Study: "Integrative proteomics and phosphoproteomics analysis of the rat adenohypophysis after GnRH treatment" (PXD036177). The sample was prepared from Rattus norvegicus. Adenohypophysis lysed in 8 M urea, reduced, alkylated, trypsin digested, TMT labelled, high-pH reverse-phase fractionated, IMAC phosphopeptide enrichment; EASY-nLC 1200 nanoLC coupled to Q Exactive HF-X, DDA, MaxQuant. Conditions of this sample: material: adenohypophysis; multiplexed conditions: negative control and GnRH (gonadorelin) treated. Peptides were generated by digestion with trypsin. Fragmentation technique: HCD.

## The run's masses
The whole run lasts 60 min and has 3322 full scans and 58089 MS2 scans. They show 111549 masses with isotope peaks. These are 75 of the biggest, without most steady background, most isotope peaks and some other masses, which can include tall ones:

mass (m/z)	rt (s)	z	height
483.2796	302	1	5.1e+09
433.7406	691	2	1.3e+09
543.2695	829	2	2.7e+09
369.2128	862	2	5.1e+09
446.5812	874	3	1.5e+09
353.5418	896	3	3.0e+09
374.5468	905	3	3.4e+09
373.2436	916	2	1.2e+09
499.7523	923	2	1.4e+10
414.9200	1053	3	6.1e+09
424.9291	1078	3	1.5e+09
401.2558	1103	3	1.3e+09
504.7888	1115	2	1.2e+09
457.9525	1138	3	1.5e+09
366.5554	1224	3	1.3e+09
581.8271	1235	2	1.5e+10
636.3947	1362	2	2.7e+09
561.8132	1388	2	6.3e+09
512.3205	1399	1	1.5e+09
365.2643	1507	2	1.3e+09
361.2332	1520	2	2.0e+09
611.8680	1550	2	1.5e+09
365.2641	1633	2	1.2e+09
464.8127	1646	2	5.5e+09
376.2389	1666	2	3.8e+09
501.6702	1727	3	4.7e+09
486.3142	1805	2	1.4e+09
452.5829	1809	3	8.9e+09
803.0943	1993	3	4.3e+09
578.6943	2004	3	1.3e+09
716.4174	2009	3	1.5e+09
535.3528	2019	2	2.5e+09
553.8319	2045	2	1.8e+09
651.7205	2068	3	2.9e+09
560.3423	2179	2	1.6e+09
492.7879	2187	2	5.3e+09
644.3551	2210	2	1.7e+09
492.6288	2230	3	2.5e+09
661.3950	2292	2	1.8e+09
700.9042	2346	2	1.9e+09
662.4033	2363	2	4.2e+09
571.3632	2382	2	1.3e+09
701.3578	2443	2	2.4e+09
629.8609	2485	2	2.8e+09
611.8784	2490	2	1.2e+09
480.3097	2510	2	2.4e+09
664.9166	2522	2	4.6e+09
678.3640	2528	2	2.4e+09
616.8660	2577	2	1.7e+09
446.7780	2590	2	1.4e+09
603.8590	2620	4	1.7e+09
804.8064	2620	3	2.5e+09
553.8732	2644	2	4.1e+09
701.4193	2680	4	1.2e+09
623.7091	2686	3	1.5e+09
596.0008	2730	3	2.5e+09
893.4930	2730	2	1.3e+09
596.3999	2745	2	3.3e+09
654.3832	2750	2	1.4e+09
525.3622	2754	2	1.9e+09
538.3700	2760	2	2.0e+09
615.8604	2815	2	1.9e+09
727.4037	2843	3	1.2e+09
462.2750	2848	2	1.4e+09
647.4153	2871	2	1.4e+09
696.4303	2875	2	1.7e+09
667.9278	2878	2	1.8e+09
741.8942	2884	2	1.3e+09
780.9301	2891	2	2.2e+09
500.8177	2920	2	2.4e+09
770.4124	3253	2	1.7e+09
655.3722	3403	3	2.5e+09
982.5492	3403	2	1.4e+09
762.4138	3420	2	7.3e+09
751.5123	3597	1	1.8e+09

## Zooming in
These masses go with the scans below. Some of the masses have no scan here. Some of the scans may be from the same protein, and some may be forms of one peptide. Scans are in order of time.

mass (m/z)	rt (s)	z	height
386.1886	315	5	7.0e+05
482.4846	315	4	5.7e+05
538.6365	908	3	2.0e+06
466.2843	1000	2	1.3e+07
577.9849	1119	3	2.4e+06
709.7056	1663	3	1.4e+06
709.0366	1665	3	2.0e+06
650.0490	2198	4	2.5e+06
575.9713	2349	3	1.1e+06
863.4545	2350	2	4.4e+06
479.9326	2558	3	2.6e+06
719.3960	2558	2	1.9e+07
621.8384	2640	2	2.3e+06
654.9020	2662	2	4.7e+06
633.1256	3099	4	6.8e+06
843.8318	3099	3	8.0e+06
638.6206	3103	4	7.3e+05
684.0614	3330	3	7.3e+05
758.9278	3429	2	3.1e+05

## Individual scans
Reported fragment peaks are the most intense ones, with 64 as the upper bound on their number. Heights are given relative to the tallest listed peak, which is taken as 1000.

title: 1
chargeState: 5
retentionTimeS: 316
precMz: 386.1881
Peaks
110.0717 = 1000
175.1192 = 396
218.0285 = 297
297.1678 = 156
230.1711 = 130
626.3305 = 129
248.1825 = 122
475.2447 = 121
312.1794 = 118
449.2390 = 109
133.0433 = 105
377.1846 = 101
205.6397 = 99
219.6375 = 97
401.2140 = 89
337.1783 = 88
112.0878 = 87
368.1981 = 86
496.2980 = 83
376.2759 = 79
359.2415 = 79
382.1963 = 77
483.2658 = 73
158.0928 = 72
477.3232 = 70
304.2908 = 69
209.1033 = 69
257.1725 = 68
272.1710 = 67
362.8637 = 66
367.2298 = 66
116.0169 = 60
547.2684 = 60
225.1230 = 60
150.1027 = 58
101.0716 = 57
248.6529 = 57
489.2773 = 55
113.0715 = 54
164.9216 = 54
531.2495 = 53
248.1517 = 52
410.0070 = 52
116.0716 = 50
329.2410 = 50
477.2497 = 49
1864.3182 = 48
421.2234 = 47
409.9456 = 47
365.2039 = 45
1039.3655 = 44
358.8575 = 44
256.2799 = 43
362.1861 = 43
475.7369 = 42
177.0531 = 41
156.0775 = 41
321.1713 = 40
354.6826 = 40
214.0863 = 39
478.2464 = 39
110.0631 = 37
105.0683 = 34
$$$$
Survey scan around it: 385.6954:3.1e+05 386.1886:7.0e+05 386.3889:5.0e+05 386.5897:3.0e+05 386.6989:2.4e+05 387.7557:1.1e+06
Likeliest peptide: [TMT6plex]-VC[Carbamidomethyl]HHADC[Carbamidomethyl]QQLHHR (0.98)
From: Pleckstrin homology domain-containing family G member 5 (Plekhg5, Q6RFZ7)
Assignments:
110.0717: immonium H
175.1192: y(1)
230.1711: intact tag
626.3305: b(3)
312.1794: y(2)
449.2390: y(3)
133.0433: immonium C(cam)
401.2140: y(6)-NH3^2
337.1783: y(5)-NH3^2
112.0878: immonium R-NH3
382.1963: b(4)^2
158.0928: y(1)-NH3
225.1230: y(3)^2
101.0716: immonium Q
489.2773: b(2)
329.2410: b(1)

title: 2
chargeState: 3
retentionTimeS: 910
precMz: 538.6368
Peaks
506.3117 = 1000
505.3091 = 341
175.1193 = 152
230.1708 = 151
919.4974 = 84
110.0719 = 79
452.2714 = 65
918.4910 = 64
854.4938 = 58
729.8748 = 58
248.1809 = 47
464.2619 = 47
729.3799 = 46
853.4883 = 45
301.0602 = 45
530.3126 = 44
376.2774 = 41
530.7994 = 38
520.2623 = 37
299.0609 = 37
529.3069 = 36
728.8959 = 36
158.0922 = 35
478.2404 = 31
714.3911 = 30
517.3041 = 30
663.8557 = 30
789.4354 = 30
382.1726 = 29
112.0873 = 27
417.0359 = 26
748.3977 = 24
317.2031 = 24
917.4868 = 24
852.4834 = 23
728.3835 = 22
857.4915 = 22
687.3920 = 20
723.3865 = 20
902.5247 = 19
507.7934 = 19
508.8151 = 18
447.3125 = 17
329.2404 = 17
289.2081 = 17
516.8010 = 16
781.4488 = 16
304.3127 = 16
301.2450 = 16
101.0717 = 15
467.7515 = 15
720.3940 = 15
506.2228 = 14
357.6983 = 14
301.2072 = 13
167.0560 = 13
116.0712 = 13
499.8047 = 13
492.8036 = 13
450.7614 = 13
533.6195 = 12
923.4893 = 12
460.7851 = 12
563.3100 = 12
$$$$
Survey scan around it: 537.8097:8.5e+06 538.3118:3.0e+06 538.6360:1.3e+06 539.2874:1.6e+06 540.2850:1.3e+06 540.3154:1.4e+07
Likeliest peptide: [TMT6plex]-ISQEGRPNQSLR (0.90)
From: 3'-5' exoribonuclease HELZ2 (Helz2, D4ADC2)
Assignments:
175.1193: y(1)
230.1708: intact tag
464.2619: y(8)^2
520.2623: y(9)-NH3^2
158.0922: y(1)-NH3
714.3911: y(6)
663.8557: b(10)^2
112.0873: immonium R-NH3
852.4834: y(7)-H2O
687.3920: b(4)
101.0717: immonium Q
720.3940: b(11)^2
357.6983: y(6)^2
450.7614: b(6)^2

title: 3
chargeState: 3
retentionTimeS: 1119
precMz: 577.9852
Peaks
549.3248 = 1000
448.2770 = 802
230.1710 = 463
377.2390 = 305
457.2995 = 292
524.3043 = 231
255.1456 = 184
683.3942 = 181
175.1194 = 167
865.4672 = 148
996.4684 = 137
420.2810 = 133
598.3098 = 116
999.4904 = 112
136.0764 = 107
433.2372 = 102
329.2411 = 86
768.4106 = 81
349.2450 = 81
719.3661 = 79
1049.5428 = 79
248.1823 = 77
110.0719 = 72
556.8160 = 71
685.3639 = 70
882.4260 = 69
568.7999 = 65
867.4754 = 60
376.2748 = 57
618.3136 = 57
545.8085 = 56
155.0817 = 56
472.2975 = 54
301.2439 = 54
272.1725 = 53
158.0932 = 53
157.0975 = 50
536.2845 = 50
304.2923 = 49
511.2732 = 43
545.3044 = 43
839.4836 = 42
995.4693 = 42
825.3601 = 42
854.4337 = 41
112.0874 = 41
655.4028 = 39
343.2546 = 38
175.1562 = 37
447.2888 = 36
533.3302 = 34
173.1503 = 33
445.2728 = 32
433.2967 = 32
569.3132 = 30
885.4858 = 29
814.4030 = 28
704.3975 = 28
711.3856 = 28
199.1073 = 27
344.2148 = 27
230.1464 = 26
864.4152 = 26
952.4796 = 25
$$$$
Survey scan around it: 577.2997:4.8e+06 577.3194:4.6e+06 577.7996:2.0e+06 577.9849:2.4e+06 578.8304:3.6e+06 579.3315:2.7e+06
Likeliest peptide: [TMT6plex]-VQPEPSPGISAQHR (0.99)
From: Pleckstrin homology domain-containing family G member 5 (Plekhg5, Q6RFZ7)
Assignments:
230.1710: intact tag
457.2995: b(2)
683.3942: b(4)
175.1194: y(1)
865.4672: y(8)
598.3098: y(5)
433.2372: y(8)^2
329.2411: b(1)
768.4106: y(7)
1049.5428: y(10)
110.0719: immonium H
867.4754: b(6)
301.2439: a(1)
158.0932: y(1)-NH3
511.2732: y(4)
839.4836: a(6)
112.0874: immonium R-NH3
655.4028: a(4)
711.3856: y(6)
952.4796: y(9)
Another precursor seems to contribute: [TMT6plex]-VC[Carbamidomethyl]ETYPR (2+, m/z 577.30): y(2) 272.1725, y(4) 536.2845, b(3) 618.3136, b(4) 719.3661, y(6) 825.3601, b(5) 882.4260

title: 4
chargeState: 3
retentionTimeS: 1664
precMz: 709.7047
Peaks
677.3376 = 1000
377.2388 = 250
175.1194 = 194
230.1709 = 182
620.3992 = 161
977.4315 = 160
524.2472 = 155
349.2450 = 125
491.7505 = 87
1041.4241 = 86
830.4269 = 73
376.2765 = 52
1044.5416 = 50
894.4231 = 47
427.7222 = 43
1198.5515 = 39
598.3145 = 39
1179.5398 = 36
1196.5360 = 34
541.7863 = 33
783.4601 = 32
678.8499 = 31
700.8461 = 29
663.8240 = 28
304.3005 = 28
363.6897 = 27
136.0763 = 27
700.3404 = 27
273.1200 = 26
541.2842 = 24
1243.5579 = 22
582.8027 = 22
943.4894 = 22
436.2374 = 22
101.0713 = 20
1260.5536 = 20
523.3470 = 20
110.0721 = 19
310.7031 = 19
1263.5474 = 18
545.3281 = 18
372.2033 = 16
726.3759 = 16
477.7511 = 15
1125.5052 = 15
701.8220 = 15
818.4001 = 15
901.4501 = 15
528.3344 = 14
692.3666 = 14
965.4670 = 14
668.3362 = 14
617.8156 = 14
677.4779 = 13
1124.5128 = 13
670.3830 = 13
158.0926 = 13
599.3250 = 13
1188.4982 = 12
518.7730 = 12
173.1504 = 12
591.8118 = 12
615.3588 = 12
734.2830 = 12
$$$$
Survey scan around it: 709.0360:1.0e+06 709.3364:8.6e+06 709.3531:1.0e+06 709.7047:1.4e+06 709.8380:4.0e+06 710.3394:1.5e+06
Likeliest peptide: [TMT6plex]-GSSHQQQVTC[Carbamidomethyl]YPFK[TMT6plex] via the M+2 peak (0.99)
From: Protein O-mannosyl-transferase 1 (Pomt1, Q99PR0)
Assignments:
230.1709: intact tag
620.3992: y(3)
491.7505: b(7)^2
376.2765: y(1)
1044.5416: y(6)
427.7222: b(6)^2
598.3145: b(4)
541.7863: b(8)^2 13C
783.4601: y(4)
363.6897: b(5)^2
136.0763: immonium Y
541.2842: b(8)^2
582.8027: b(9)-H2O^2
943.4894: y(5)
101.0713: immonium Q
523.3470: y(2)
110.0721: immonium H
310.7031: y(3)^2
726.3759: b(5)
965.4670: b(7)-NH3
591.8118: b(9)^2

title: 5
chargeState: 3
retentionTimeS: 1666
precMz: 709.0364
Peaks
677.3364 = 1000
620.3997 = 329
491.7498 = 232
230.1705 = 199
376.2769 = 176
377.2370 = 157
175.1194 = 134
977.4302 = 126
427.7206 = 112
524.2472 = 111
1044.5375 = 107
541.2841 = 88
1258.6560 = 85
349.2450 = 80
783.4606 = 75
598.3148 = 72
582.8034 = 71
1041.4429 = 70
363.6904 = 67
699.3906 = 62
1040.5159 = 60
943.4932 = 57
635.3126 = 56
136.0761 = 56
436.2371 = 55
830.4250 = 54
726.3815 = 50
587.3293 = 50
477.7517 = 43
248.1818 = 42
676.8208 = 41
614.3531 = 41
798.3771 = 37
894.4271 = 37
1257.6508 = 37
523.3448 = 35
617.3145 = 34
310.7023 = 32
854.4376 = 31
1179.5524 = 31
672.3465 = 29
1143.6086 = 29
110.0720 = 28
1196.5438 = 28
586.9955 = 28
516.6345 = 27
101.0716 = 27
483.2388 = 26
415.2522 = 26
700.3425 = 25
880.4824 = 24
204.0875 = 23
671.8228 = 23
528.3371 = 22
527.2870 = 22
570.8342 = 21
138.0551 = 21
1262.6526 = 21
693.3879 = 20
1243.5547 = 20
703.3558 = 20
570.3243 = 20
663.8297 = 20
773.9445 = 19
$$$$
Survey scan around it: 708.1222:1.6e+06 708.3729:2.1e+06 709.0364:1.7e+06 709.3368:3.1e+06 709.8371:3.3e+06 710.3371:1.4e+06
Likeliest peptide: [TMT6plex]-GSSHQQQVTC[Carbamidomethyl]YPFK[TMT6plex] (0.99)
From: Protein O-mannosyl-transferase 1 (Pomt1, Q99PR0)
Assignments:
620.3997: y(3)
491.7498: b(7)^2
230.1705: intact tag
376.2769: y(1)
427.7206: b(6)^2
1044.5375: y(6)
541.2841: b(8)^2
783.4606: y(4)
598.3148: b(4)
582.8034: b(9)-H2O^2
363.6904: b(5)^2
943.4932: y(5)
136.0761: immonium Y
726.3815: b(5)
523.3448: y(2)
310.7023: y(3)^2
854.4376: b(6)
1143.6086: y(7)
110.0720: immonium H
101.0716: immonium Q
483.2388: b(7)-NH3^2
671.8228: b(10)^2
703.3558: p-NH3^3
570.3243: a(4)

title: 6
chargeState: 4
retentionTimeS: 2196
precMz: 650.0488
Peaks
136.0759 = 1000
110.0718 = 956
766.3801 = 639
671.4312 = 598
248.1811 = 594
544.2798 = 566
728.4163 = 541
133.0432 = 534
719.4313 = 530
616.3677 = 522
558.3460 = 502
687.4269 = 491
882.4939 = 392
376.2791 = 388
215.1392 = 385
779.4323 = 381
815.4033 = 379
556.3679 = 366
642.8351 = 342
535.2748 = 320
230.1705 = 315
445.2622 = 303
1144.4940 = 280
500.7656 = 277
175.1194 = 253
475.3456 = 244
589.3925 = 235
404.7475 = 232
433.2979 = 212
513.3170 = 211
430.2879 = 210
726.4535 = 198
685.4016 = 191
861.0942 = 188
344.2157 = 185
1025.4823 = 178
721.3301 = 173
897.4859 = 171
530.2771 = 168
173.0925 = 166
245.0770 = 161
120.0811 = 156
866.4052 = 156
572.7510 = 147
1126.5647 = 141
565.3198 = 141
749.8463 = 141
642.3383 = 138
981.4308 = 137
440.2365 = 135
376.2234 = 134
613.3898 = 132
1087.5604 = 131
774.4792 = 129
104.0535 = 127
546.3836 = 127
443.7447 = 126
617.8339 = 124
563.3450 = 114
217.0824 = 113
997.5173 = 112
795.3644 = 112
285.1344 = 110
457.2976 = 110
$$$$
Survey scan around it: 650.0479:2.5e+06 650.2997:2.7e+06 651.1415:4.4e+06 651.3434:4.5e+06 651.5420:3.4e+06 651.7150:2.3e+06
Likeliest peptide: [TMT6plex]-VTWYC[Carbamidomethyl]C[Carbamidomethyl]GPTVYDASHMGHAR (0.99)
From: Cysteine--tRNA ligase, cytoplasmic (Cars1, A6HYC6)
Assignments:
136.0759: immonium Y
110.0718: immonium H
133.0432: immonium C(cam)
616.3677: b(3)
779.4323: b(4)
230.1705: intact tag
1144.4940: y(10)
175.1194: y(1)
430.2879: b(2)
721.3301: y(13)^2
866.4052: y(8)
572.7510: y(10)^2
749.8463: y(14)^2
981.4308: y(9)
440.2365: y(4)
104.0535: immonium M
795.3644: y(7)

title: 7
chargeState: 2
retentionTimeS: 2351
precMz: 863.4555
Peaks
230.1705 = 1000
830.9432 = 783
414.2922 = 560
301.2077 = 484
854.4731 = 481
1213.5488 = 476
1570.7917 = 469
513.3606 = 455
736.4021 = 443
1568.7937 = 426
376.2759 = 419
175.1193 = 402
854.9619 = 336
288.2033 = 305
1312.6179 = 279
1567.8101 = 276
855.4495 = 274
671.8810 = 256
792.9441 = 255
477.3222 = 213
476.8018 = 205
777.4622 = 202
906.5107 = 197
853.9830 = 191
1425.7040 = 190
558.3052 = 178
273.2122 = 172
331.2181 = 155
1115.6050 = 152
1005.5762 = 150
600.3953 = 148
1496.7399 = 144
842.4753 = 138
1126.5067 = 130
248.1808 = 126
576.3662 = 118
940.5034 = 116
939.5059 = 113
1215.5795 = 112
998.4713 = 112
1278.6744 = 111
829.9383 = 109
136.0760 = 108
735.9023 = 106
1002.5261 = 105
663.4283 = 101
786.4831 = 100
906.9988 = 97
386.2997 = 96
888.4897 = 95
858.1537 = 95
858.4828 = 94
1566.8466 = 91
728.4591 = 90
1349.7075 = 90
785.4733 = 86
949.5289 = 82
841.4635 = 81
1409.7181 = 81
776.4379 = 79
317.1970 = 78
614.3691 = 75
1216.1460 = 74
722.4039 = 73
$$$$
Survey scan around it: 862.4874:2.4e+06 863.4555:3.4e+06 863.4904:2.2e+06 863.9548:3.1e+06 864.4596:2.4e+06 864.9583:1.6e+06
Likeliest peptide: [TMT6plex]-ALVSQC[Carbamidomethyl]NLYMAAR (0.99)
From: Cysteine--tRNA ligase, cytoplasmic (Cars1, A6HYC6)
Assignments:
230.1705: intact tag
414.2922: b(2)
301.2077: b(1)
1213.5488: y(10)
513.3606: b(3)
175.1193: y(1)
1312.6179: y(11)
1425.7040: y(12)
273.2122: a(1)
1115.6050: b(8)
600.3953: b(4)
1126.5067: y(9)
1278.6744: b(9)
136.0760: immonium Y
1002.5261: b(7)
386.2997: a(2)
888.4897: b(6)
728.4591: b(5)
1409.7181: b(10)
317.1970: y(3)

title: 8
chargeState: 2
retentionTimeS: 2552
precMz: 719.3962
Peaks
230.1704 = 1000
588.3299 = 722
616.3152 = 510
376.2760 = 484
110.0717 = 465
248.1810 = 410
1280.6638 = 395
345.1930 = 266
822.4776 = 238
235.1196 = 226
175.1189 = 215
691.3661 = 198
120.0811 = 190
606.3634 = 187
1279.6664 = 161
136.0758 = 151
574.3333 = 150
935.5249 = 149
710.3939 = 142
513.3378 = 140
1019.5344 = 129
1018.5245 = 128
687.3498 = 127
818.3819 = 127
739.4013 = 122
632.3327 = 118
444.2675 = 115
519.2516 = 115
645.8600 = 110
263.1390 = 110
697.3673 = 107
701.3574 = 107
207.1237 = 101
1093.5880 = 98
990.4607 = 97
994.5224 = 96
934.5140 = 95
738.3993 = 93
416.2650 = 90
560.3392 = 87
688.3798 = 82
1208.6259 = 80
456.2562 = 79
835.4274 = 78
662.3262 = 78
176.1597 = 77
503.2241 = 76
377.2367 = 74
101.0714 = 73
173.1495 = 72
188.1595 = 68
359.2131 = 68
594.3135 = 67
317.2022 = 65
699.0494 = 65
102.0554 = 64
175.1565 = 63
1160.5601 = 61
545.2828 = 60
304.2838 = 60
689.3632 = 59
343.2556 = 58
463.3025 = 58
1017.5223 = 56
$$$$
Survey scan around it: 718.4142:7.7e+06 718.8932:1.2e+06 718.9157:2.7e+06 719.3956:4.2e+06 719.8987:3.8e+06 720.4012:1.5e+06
Likeliest peptide: [TMT6plex]-DVGDAMK[TMT6plex]PF (0.98)
From: Cysteine--tRNA ligase, cytoplasmic (Cars1, A6HYC6)
Assignments:
230.1704: intact tag
588.3299: b(7)^2
616.3152: b(4)
345.1930: b(1)
822.4776: y(5)
120.0811: immonium F
710.3939: p-H2O^2
687.3498: b(5)
818.3819: b(6)
444.2675: b(2)
263.1390: y(2)
1093.5880: y(8)
994.5224: y(7)
416.2650: a(2)
560.3392: AMK[TMT6plex] internal
317.2022: a(1)

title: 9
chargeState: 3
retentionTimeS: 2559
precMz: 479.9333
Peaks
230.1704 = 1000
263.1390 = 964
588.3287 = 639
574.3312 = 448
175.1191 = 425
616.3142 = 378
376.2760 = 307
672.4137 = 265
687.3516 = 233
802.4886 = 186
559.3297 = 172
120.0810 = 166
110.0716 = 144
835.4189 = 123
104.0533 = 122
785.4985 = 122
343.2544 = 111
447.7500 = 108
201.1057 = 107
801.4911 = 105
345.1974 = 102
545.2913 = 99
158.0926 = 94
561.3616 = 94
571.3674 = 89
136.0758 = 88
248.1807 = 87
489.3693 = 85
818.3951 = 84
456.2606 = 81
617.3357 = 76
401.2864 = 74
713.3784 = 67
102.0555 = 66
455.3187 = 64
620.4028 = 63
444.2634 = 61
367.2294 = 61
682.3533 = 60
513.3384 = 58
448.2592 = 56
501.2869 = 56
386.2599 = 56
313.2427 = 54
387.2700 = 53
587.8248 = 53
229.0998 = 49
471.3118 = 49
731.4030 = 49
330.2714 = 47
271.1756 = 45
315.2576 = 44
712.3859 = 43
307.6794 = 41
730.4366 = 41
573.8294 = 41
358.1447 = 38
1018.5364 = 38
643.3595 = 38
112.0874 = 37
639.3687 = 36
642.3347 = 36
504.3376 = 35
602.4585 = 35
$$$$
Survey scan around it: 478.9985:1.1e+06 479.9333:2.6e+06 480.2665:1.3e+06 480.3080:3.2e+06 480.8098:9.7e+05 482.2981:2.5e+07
The same neutral mass as scan 8, in a different charge state and at about the same time. Recurring here: scan 8's b(1), b(2), b(4), b(5), b(6), b(7)^2 and y(2).
Likeliest peptide: [TMT6plex]-DVGDAMK[TMT6plex]PF (0.99)
From: Cysteine--tRNA ligase, cytoplasmic (Cars1, A6HYC6)
Assignments:
230.1704: intact tag
263.1390: y(2)
588.3287: b(7)^2
616.3142: b(4)
687.3516: b(5)
120.0810: immonium F
104.0533: immonium M
345.1974: b(1)
818.3951: b(6)
620.4028: y(3)
444.2634: b(2)
501.2869: b(3)

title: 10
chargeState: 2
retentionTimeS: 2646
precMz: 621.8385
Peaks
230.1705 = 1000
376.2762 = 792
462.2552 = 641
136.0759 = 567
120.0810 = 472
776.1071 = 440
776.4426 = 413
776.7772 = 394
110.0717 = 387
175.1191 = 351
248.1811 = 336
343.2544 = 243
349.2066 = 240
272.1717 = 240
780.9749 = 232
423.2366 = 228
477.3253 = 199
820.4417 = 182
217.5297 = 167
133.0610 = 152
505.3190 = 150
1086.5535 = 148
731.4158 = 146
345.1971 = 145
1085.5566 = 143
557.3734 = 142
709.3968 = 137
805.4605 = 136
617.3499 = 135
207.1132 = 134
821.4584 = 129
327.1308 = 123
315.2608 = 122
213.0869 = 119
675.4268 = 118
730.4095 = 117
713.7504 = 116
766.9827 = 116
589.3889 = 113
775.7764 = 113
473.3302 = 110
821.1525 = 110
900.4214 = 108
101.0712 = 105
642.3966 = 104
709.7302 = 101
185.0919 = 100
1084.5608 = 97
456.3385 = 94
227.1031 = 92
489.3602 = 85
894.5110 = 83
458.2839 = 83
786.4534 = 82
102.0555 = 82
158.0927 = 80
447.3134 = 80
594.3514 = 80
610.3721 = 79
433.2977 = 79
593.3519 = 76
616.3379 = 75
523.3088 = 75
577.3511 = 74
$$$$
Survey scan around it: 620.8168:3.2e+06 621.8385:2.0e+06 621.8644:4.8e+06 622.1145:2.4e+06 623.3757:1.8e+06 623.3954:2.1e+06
Likeliest peptide: [TMT6plex]-ISFQDFTR (0.90)
From: MCC regulator of WNT signaling pathway (Mcc, A0A0G2K6G7)
Assignments:
230.1705: intact tag
120.0810: immonium F
175.1191: y(1)
343.2544: b(1)
423.2366: y(3)
820.4417: b(5)
315.2608: a(1)
900.4214: y(7)
101.0712: immonium Q
158.0927: y(1)-NH3
577.3511: b(3)

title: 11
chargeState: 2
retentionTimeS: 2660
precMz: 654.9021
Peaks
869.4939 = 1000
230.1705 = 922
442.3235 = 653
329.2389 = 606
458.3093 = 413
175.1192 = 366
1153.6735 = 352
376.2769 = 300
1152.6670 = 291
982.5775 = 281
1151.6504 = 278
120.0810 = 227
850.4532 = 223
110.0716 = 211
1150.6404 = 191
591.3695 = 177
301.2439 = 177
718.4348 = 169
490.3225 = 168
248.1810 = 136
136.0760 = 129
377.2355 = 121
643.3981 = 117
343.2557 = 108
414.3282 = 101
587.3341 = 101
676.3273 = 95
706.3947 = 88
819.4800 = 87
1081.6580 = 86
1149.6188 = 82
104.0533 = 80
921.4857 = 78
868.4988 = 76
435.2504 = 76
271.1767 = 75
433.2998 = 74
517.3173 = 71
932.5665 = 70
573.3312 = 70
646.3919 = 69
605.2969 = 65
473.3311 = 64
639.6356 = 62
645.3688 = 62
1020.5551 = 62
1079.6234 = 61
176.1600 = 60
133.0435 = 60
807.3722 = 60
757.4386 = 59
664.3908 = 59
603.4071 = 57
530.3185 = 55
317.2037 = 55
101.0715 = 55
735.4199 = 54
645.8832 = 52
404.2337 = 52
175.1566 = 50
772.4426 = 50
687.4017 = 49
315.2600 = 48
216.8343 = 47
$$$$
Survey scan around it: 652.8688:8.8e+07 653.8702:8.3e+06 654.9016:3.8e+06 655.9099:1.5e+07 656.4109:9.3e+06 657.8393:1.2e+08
Likeliest peptide: [TMT6plex]-FIIDNTK[TMT6plex] (0.45); else [TMT6plex]-FLLDTNK[TMT6plex] (0.15); else something else (0.40)
More than one peptide fits the precursor and some of the fragments.
Assignments (best match):
230.1705: intact tag
376.2769: y(1)
120.0810: immonium F
591.3695: y(3)
718.4348: b(4)
490.3225: b(2)
377.2355: b(1)
706.3947: y(4)
819.4800: y(5)
932.5665: y(6)
646.3919: p-NH3^2
603.4071: b(3)

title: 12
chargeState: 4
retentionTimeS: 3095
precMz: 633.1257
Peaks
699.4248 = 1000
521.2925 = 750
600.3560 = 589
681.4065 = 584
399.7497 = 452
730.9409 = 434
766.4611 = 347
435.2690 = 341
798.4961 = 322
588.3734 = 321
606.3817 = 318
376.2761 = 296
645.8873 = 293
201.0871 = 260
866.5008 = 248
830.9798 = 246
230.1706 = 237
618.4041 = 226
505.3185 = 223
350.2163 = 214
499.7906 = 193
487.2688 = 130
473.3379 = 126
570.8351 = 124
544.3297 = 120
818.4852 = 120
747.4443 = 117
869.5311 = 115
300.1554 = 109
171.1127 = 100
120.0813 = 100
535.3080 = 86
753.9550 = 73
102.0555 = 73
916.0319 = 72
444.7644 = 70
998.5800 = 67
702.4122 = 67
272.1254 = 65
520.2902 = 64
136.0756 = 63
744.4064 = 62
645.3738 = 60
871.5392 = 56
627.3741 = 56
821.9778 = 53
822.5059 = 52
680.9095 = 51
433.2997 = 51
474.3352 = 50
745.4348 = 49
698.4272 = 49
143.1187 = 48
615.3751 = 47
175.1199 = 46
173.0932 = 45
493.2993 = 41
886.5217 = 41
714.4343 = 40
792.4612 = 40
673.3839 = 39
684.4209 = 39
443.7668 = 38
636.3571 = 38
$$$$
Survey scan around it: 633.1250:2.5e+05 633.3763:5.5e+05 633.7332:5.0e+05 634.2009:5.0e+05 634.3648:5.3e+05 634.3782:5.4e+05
Likeliest peptide: [TMT6plex]-DAALVVAEAVADK[TMT6plex]AELEK[TMT6plex] (0.99)
From: Ran GTPase-activating protein 1 (Rangap1, A0A0G2K5R3)
Assignments:
699.4248: b(5)
600.3560: b(4)
681.4065: y(8)^2
730.9409: y(9)^2
766.4611: y(10)^2
798.4961: b(6)
588.3734: y(6)^2
376.2761: y(1)
645.8873: y(7)^2
201.0871: AE internal
866.5008: y(12)^2
830.9798: y(11)^2
230.1706: intact tag
618.4041: y(3)
505.3185: y(2)
487.2688: b(3)
544.3297: ADK[TMT6plex] internal
818.4852: y(5)
747.4443: y(4)
869.5311: b(7)
300.1554: VAE internal
171.1127: VA internal
102.0555: immonium E
916.0319: y(13)^2
998.5800: b(8)
272.1254: AEA internal
821.9778: y(11)-H2O^2
143.1187: VA-CO internal
173.0932: AE-CO internal

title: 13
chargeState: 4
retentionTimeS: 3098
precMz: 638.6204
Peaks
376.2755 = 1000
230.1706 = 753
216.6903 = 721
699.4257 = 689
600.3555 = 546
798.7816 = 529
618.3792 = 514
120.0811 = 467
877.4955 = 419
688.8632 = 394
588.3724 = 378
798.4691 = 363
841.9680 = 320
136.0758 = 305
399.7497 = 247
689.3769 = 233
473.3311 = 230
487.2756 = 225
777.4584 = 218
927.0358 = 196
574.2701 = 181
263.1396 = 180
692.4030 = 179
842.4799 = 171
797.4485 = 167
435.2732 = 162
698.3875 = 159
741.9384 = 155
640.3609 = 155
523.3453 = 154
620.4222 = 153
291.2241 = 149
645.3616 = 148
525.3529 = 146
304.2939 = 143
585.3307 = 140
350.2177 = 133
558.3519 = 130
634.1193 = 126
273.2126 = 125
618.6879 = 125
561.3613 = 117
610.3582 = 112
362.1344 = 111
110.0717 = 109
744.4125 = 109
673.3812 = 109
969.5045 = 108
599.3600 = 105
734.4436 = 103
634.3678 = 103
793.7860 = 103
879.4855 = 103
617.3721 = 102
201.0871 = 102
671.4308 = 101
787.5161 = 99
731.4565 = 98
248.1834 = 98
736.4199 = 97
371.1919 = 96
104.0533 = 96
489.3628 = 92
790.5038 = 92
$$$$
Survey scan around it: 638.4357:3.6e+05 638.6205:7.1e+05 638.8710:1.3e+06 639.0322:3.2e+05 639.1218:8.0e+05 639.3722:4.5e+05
Relative to scan 12, this peptide measures about 21.98 Da heavier. Shared peaks include that scan's b(3), b(4), b(5), y(1) and y(6)^2. Moved by the same mass, divided by the ion's charge: that scan's y(8)^2 to 692.4030, y(9)^2 to 741.9384, y(10)^2 to 777.4584, y(11)^2 to 841.9680, y(12)^2 to 877.4955.
Likeliest peptide: [TMT6plex]-DAALVVAEAVADK[TMT6plex]AELEK[TMT6plex] + a sodium ion in place of a proton (+21.982 Da) (site open) (0.90)
From: Ran GTPase-activating protein 1 (Rangap1, A0A0G2K5R3)
Assignments:
376.2755: y(1)
230.1706: intact tag
699.4257: b(5)
600.3555: b(4)
877.4955: y(12)^2
588.3724: y(6)^2
841.9680: y(11)^2
487.2756: b(3)
777.4584: y(10)^2
927.0358: y(13)^2
692.4030: y(8)^2
741.9384: y(9)^2
585.3307: y(12)^3
634.1193: p-H2O^4
634.3678: p-NH3^4
671.4308: a(5)
736.4199: y(17)^3
371.1919: VAEA internal

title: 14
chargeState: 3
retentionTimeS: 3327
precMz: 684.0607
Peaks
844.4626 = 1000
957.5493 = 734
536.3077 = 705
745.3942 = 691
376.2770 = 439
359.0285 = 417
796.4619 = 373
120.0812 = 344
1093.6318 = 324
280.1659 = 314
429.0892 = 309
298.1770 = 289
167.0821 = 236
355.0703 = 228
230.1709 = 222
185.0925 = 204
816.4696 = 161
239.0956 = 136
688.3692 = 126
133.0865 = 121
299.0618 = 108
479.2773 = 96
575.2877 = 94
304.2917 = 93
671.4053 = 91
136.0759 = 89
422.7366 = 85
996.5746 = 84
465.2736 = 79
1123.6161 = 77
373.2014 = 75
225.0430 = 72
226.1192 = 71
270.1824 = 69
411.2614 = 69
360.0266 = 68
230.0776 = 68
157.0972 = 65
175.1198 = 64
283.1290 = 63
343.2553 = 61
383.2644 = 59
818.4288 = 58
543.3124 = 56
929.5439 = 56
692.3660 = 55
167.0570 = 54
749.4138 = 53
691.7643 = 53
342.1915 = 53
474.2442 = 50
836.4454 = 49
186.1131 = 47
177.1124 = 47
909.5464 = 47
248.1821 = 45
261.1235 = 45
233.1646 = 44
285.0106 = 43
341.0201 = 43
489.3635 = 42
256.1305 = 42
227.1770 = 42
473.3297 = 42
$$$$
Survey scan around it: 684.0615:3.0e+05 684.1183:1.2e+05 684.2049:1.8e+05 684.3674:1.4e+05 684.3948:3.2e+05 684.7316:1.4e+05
Likeliest peptide: [TMT6plex]-EDTLGVLPSLLFC[Carbamidomethyl]K[TMT6plex] (0.99)
From: Protein O-mannosyl-transferase 1 (Pomt1, Q99PR0)
Assignments:
844.4626: b(6)
957.5493: b(7)
536.3077: y(2)
745.3942: b(5)
376.2770: y(1)
796.4619: y(4)
120.0812: immonium F
1093.6318: y(7)
280.1659: LPS-H2O internal
298.1770: LPS internal
167.0821: PS-H2O internal
230.1709: intact tag
185.0925: PS internal
816.4696: a(6)
688.3692: b(4)
575.2877: b(3)
996.5746: y(6)
1123.6161: b(9)-H2O
270.1824: LGV internal
411.2614: LPSL internal
157.0972: GV internal
383.2644: LGVL internal
342.1915: y(3)^2
474.2442: b(2)
909.5464: y(5)
227.1770: LL internal

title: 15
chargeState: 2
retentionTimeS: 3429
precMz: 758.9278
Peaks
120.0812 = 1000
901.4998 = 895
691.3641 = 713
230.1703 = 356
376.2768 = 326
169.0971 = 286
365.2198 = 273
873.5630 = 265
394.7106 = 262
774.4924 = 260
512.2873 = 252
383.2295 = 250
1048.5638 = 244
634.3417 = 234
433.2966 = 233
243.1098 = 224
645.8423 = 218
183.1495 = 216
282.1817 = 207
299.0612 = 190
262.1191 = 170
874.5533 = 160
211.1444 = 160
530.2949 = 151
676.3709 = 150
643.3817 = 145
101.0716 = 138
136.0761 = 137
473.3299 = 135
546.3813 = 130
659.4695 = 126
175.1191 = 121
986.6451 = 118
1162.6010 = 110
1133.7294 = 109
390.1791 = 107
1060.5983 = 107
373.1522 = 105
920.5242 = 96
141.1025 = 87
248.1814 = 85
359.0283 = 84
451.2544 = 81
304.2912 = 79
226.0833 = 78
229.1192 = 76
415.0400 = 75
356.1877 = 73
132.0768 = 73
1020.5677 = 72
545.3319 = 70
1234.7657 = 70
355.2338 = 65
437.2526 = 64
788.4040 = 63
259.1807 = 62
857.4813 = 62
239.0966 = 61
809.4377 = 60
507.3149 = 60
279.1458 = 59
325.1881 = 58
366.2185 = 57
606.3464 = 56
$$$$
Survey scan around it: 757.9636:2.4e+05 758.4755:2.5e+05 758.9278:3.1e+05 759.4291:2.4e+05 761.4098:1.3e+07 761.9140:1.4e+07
Likeliest peptide: none found

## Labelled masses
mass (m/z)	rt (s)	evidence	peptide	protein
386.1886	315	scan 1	[TMT6plex]-VC[Carbamidomethyl]HHADC[Carbamidomethyl]QQLHHR	Plekhg5
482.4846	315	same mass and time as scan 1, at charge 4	[TMT6plex]-VC[Carbamidomethyl]HHADC[Carbamidomethyl]QQLHHR	Plekhg5
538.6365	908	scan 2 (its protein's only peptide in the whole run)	[TMT6plex]-ISQEGRPNQSLR	Helz2 (rests on one peptide)
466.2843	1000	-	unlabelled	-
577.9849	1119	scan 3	[TMT6plex]-VQPEPSPGISAQHR	Plekhg5
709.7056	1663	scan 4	[TMT6plex]-GSSHQQQVTC[Carbamidomethyl]YPFK[TMT6plex] via the M+2 peak	Pomt1
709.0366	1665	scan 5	[TMT6plex]-GSSHQQQVTC[Carbamidomethyl]YPFK[TMT6plex]	Pomt1
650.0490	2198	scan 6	[TMT6plex]-VTWYC[Carbamidomethyl]C[Carbamidomethyl]GPTVYDASHMGHAR	Cars1
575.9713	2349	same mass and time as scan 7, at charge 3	[TMT6plex]-ALVSQC[Carbamidomethyl]NLYMAAR	Cars1
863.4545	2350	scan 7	[TMT6plex]-ALVSQC[Carbamidomethyl]NLYMAAR	Cars1
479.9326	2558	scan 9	[TMT6plex]-DVGDAMK[TMT6plex]PF	Cars1
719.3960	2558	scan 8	[TMT6plex]-DVGDAMK[TMT6plex]PF	Cars1
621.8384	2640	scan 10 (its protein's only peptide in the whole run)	[TMT6plex]-ISFQDFTR	Mcc (rests on one peptide)
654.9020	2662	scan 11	[TMT6plex]-FIIDNTK[TMT6plex] (only a guess)	-
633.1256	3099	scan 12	[TMT6plex]-DAALVVAEAVADK[TMT6plex]AELEK[TMT6plex]	Rangap1
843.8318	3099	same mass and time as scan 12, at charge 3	[TMT6plex]-DAALVVAEAVADK[TMT6plex]AELEK[TMT6plex]	Rangap1
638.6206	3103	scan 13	[TMT6plex]-DAALVVAEAVADK[TMT6plex]AELEK[TMT6plex] and a sodium ion in place of a proton (+21.982 Da), position not fixed by the fragments	Rangap1
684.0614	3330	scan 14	[TMT6plex]-EDTLGVLPSLLFC[Carbamidomethyl]K[TMT6plex]	Pomt1
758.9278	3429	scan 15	unlabelled	-

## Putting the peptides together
- Scans 1 and 3: 2 peptides of Pleckstrin homology domain-containing family G member 5 (Plekhg5, Q6RFZ7). These scans cover residues 9-21 and 1001-1014 of its 1039 residues.
- Scans 4, 5 and 14: 2 peptides of Protein O-mannosyl-transferase 1 (Pomt1, Q99PR0). These scans cover residues 9-22 and 357-370 of its 747 residues.
- Scans 6, 7, 8 and 9: 3 peptides of Cysteine--tRNA ligase, cytoplasmic (Cars1, A6HYC6). These scans cover residues 133-152, 211-219 and 603-615 of its 831 residues.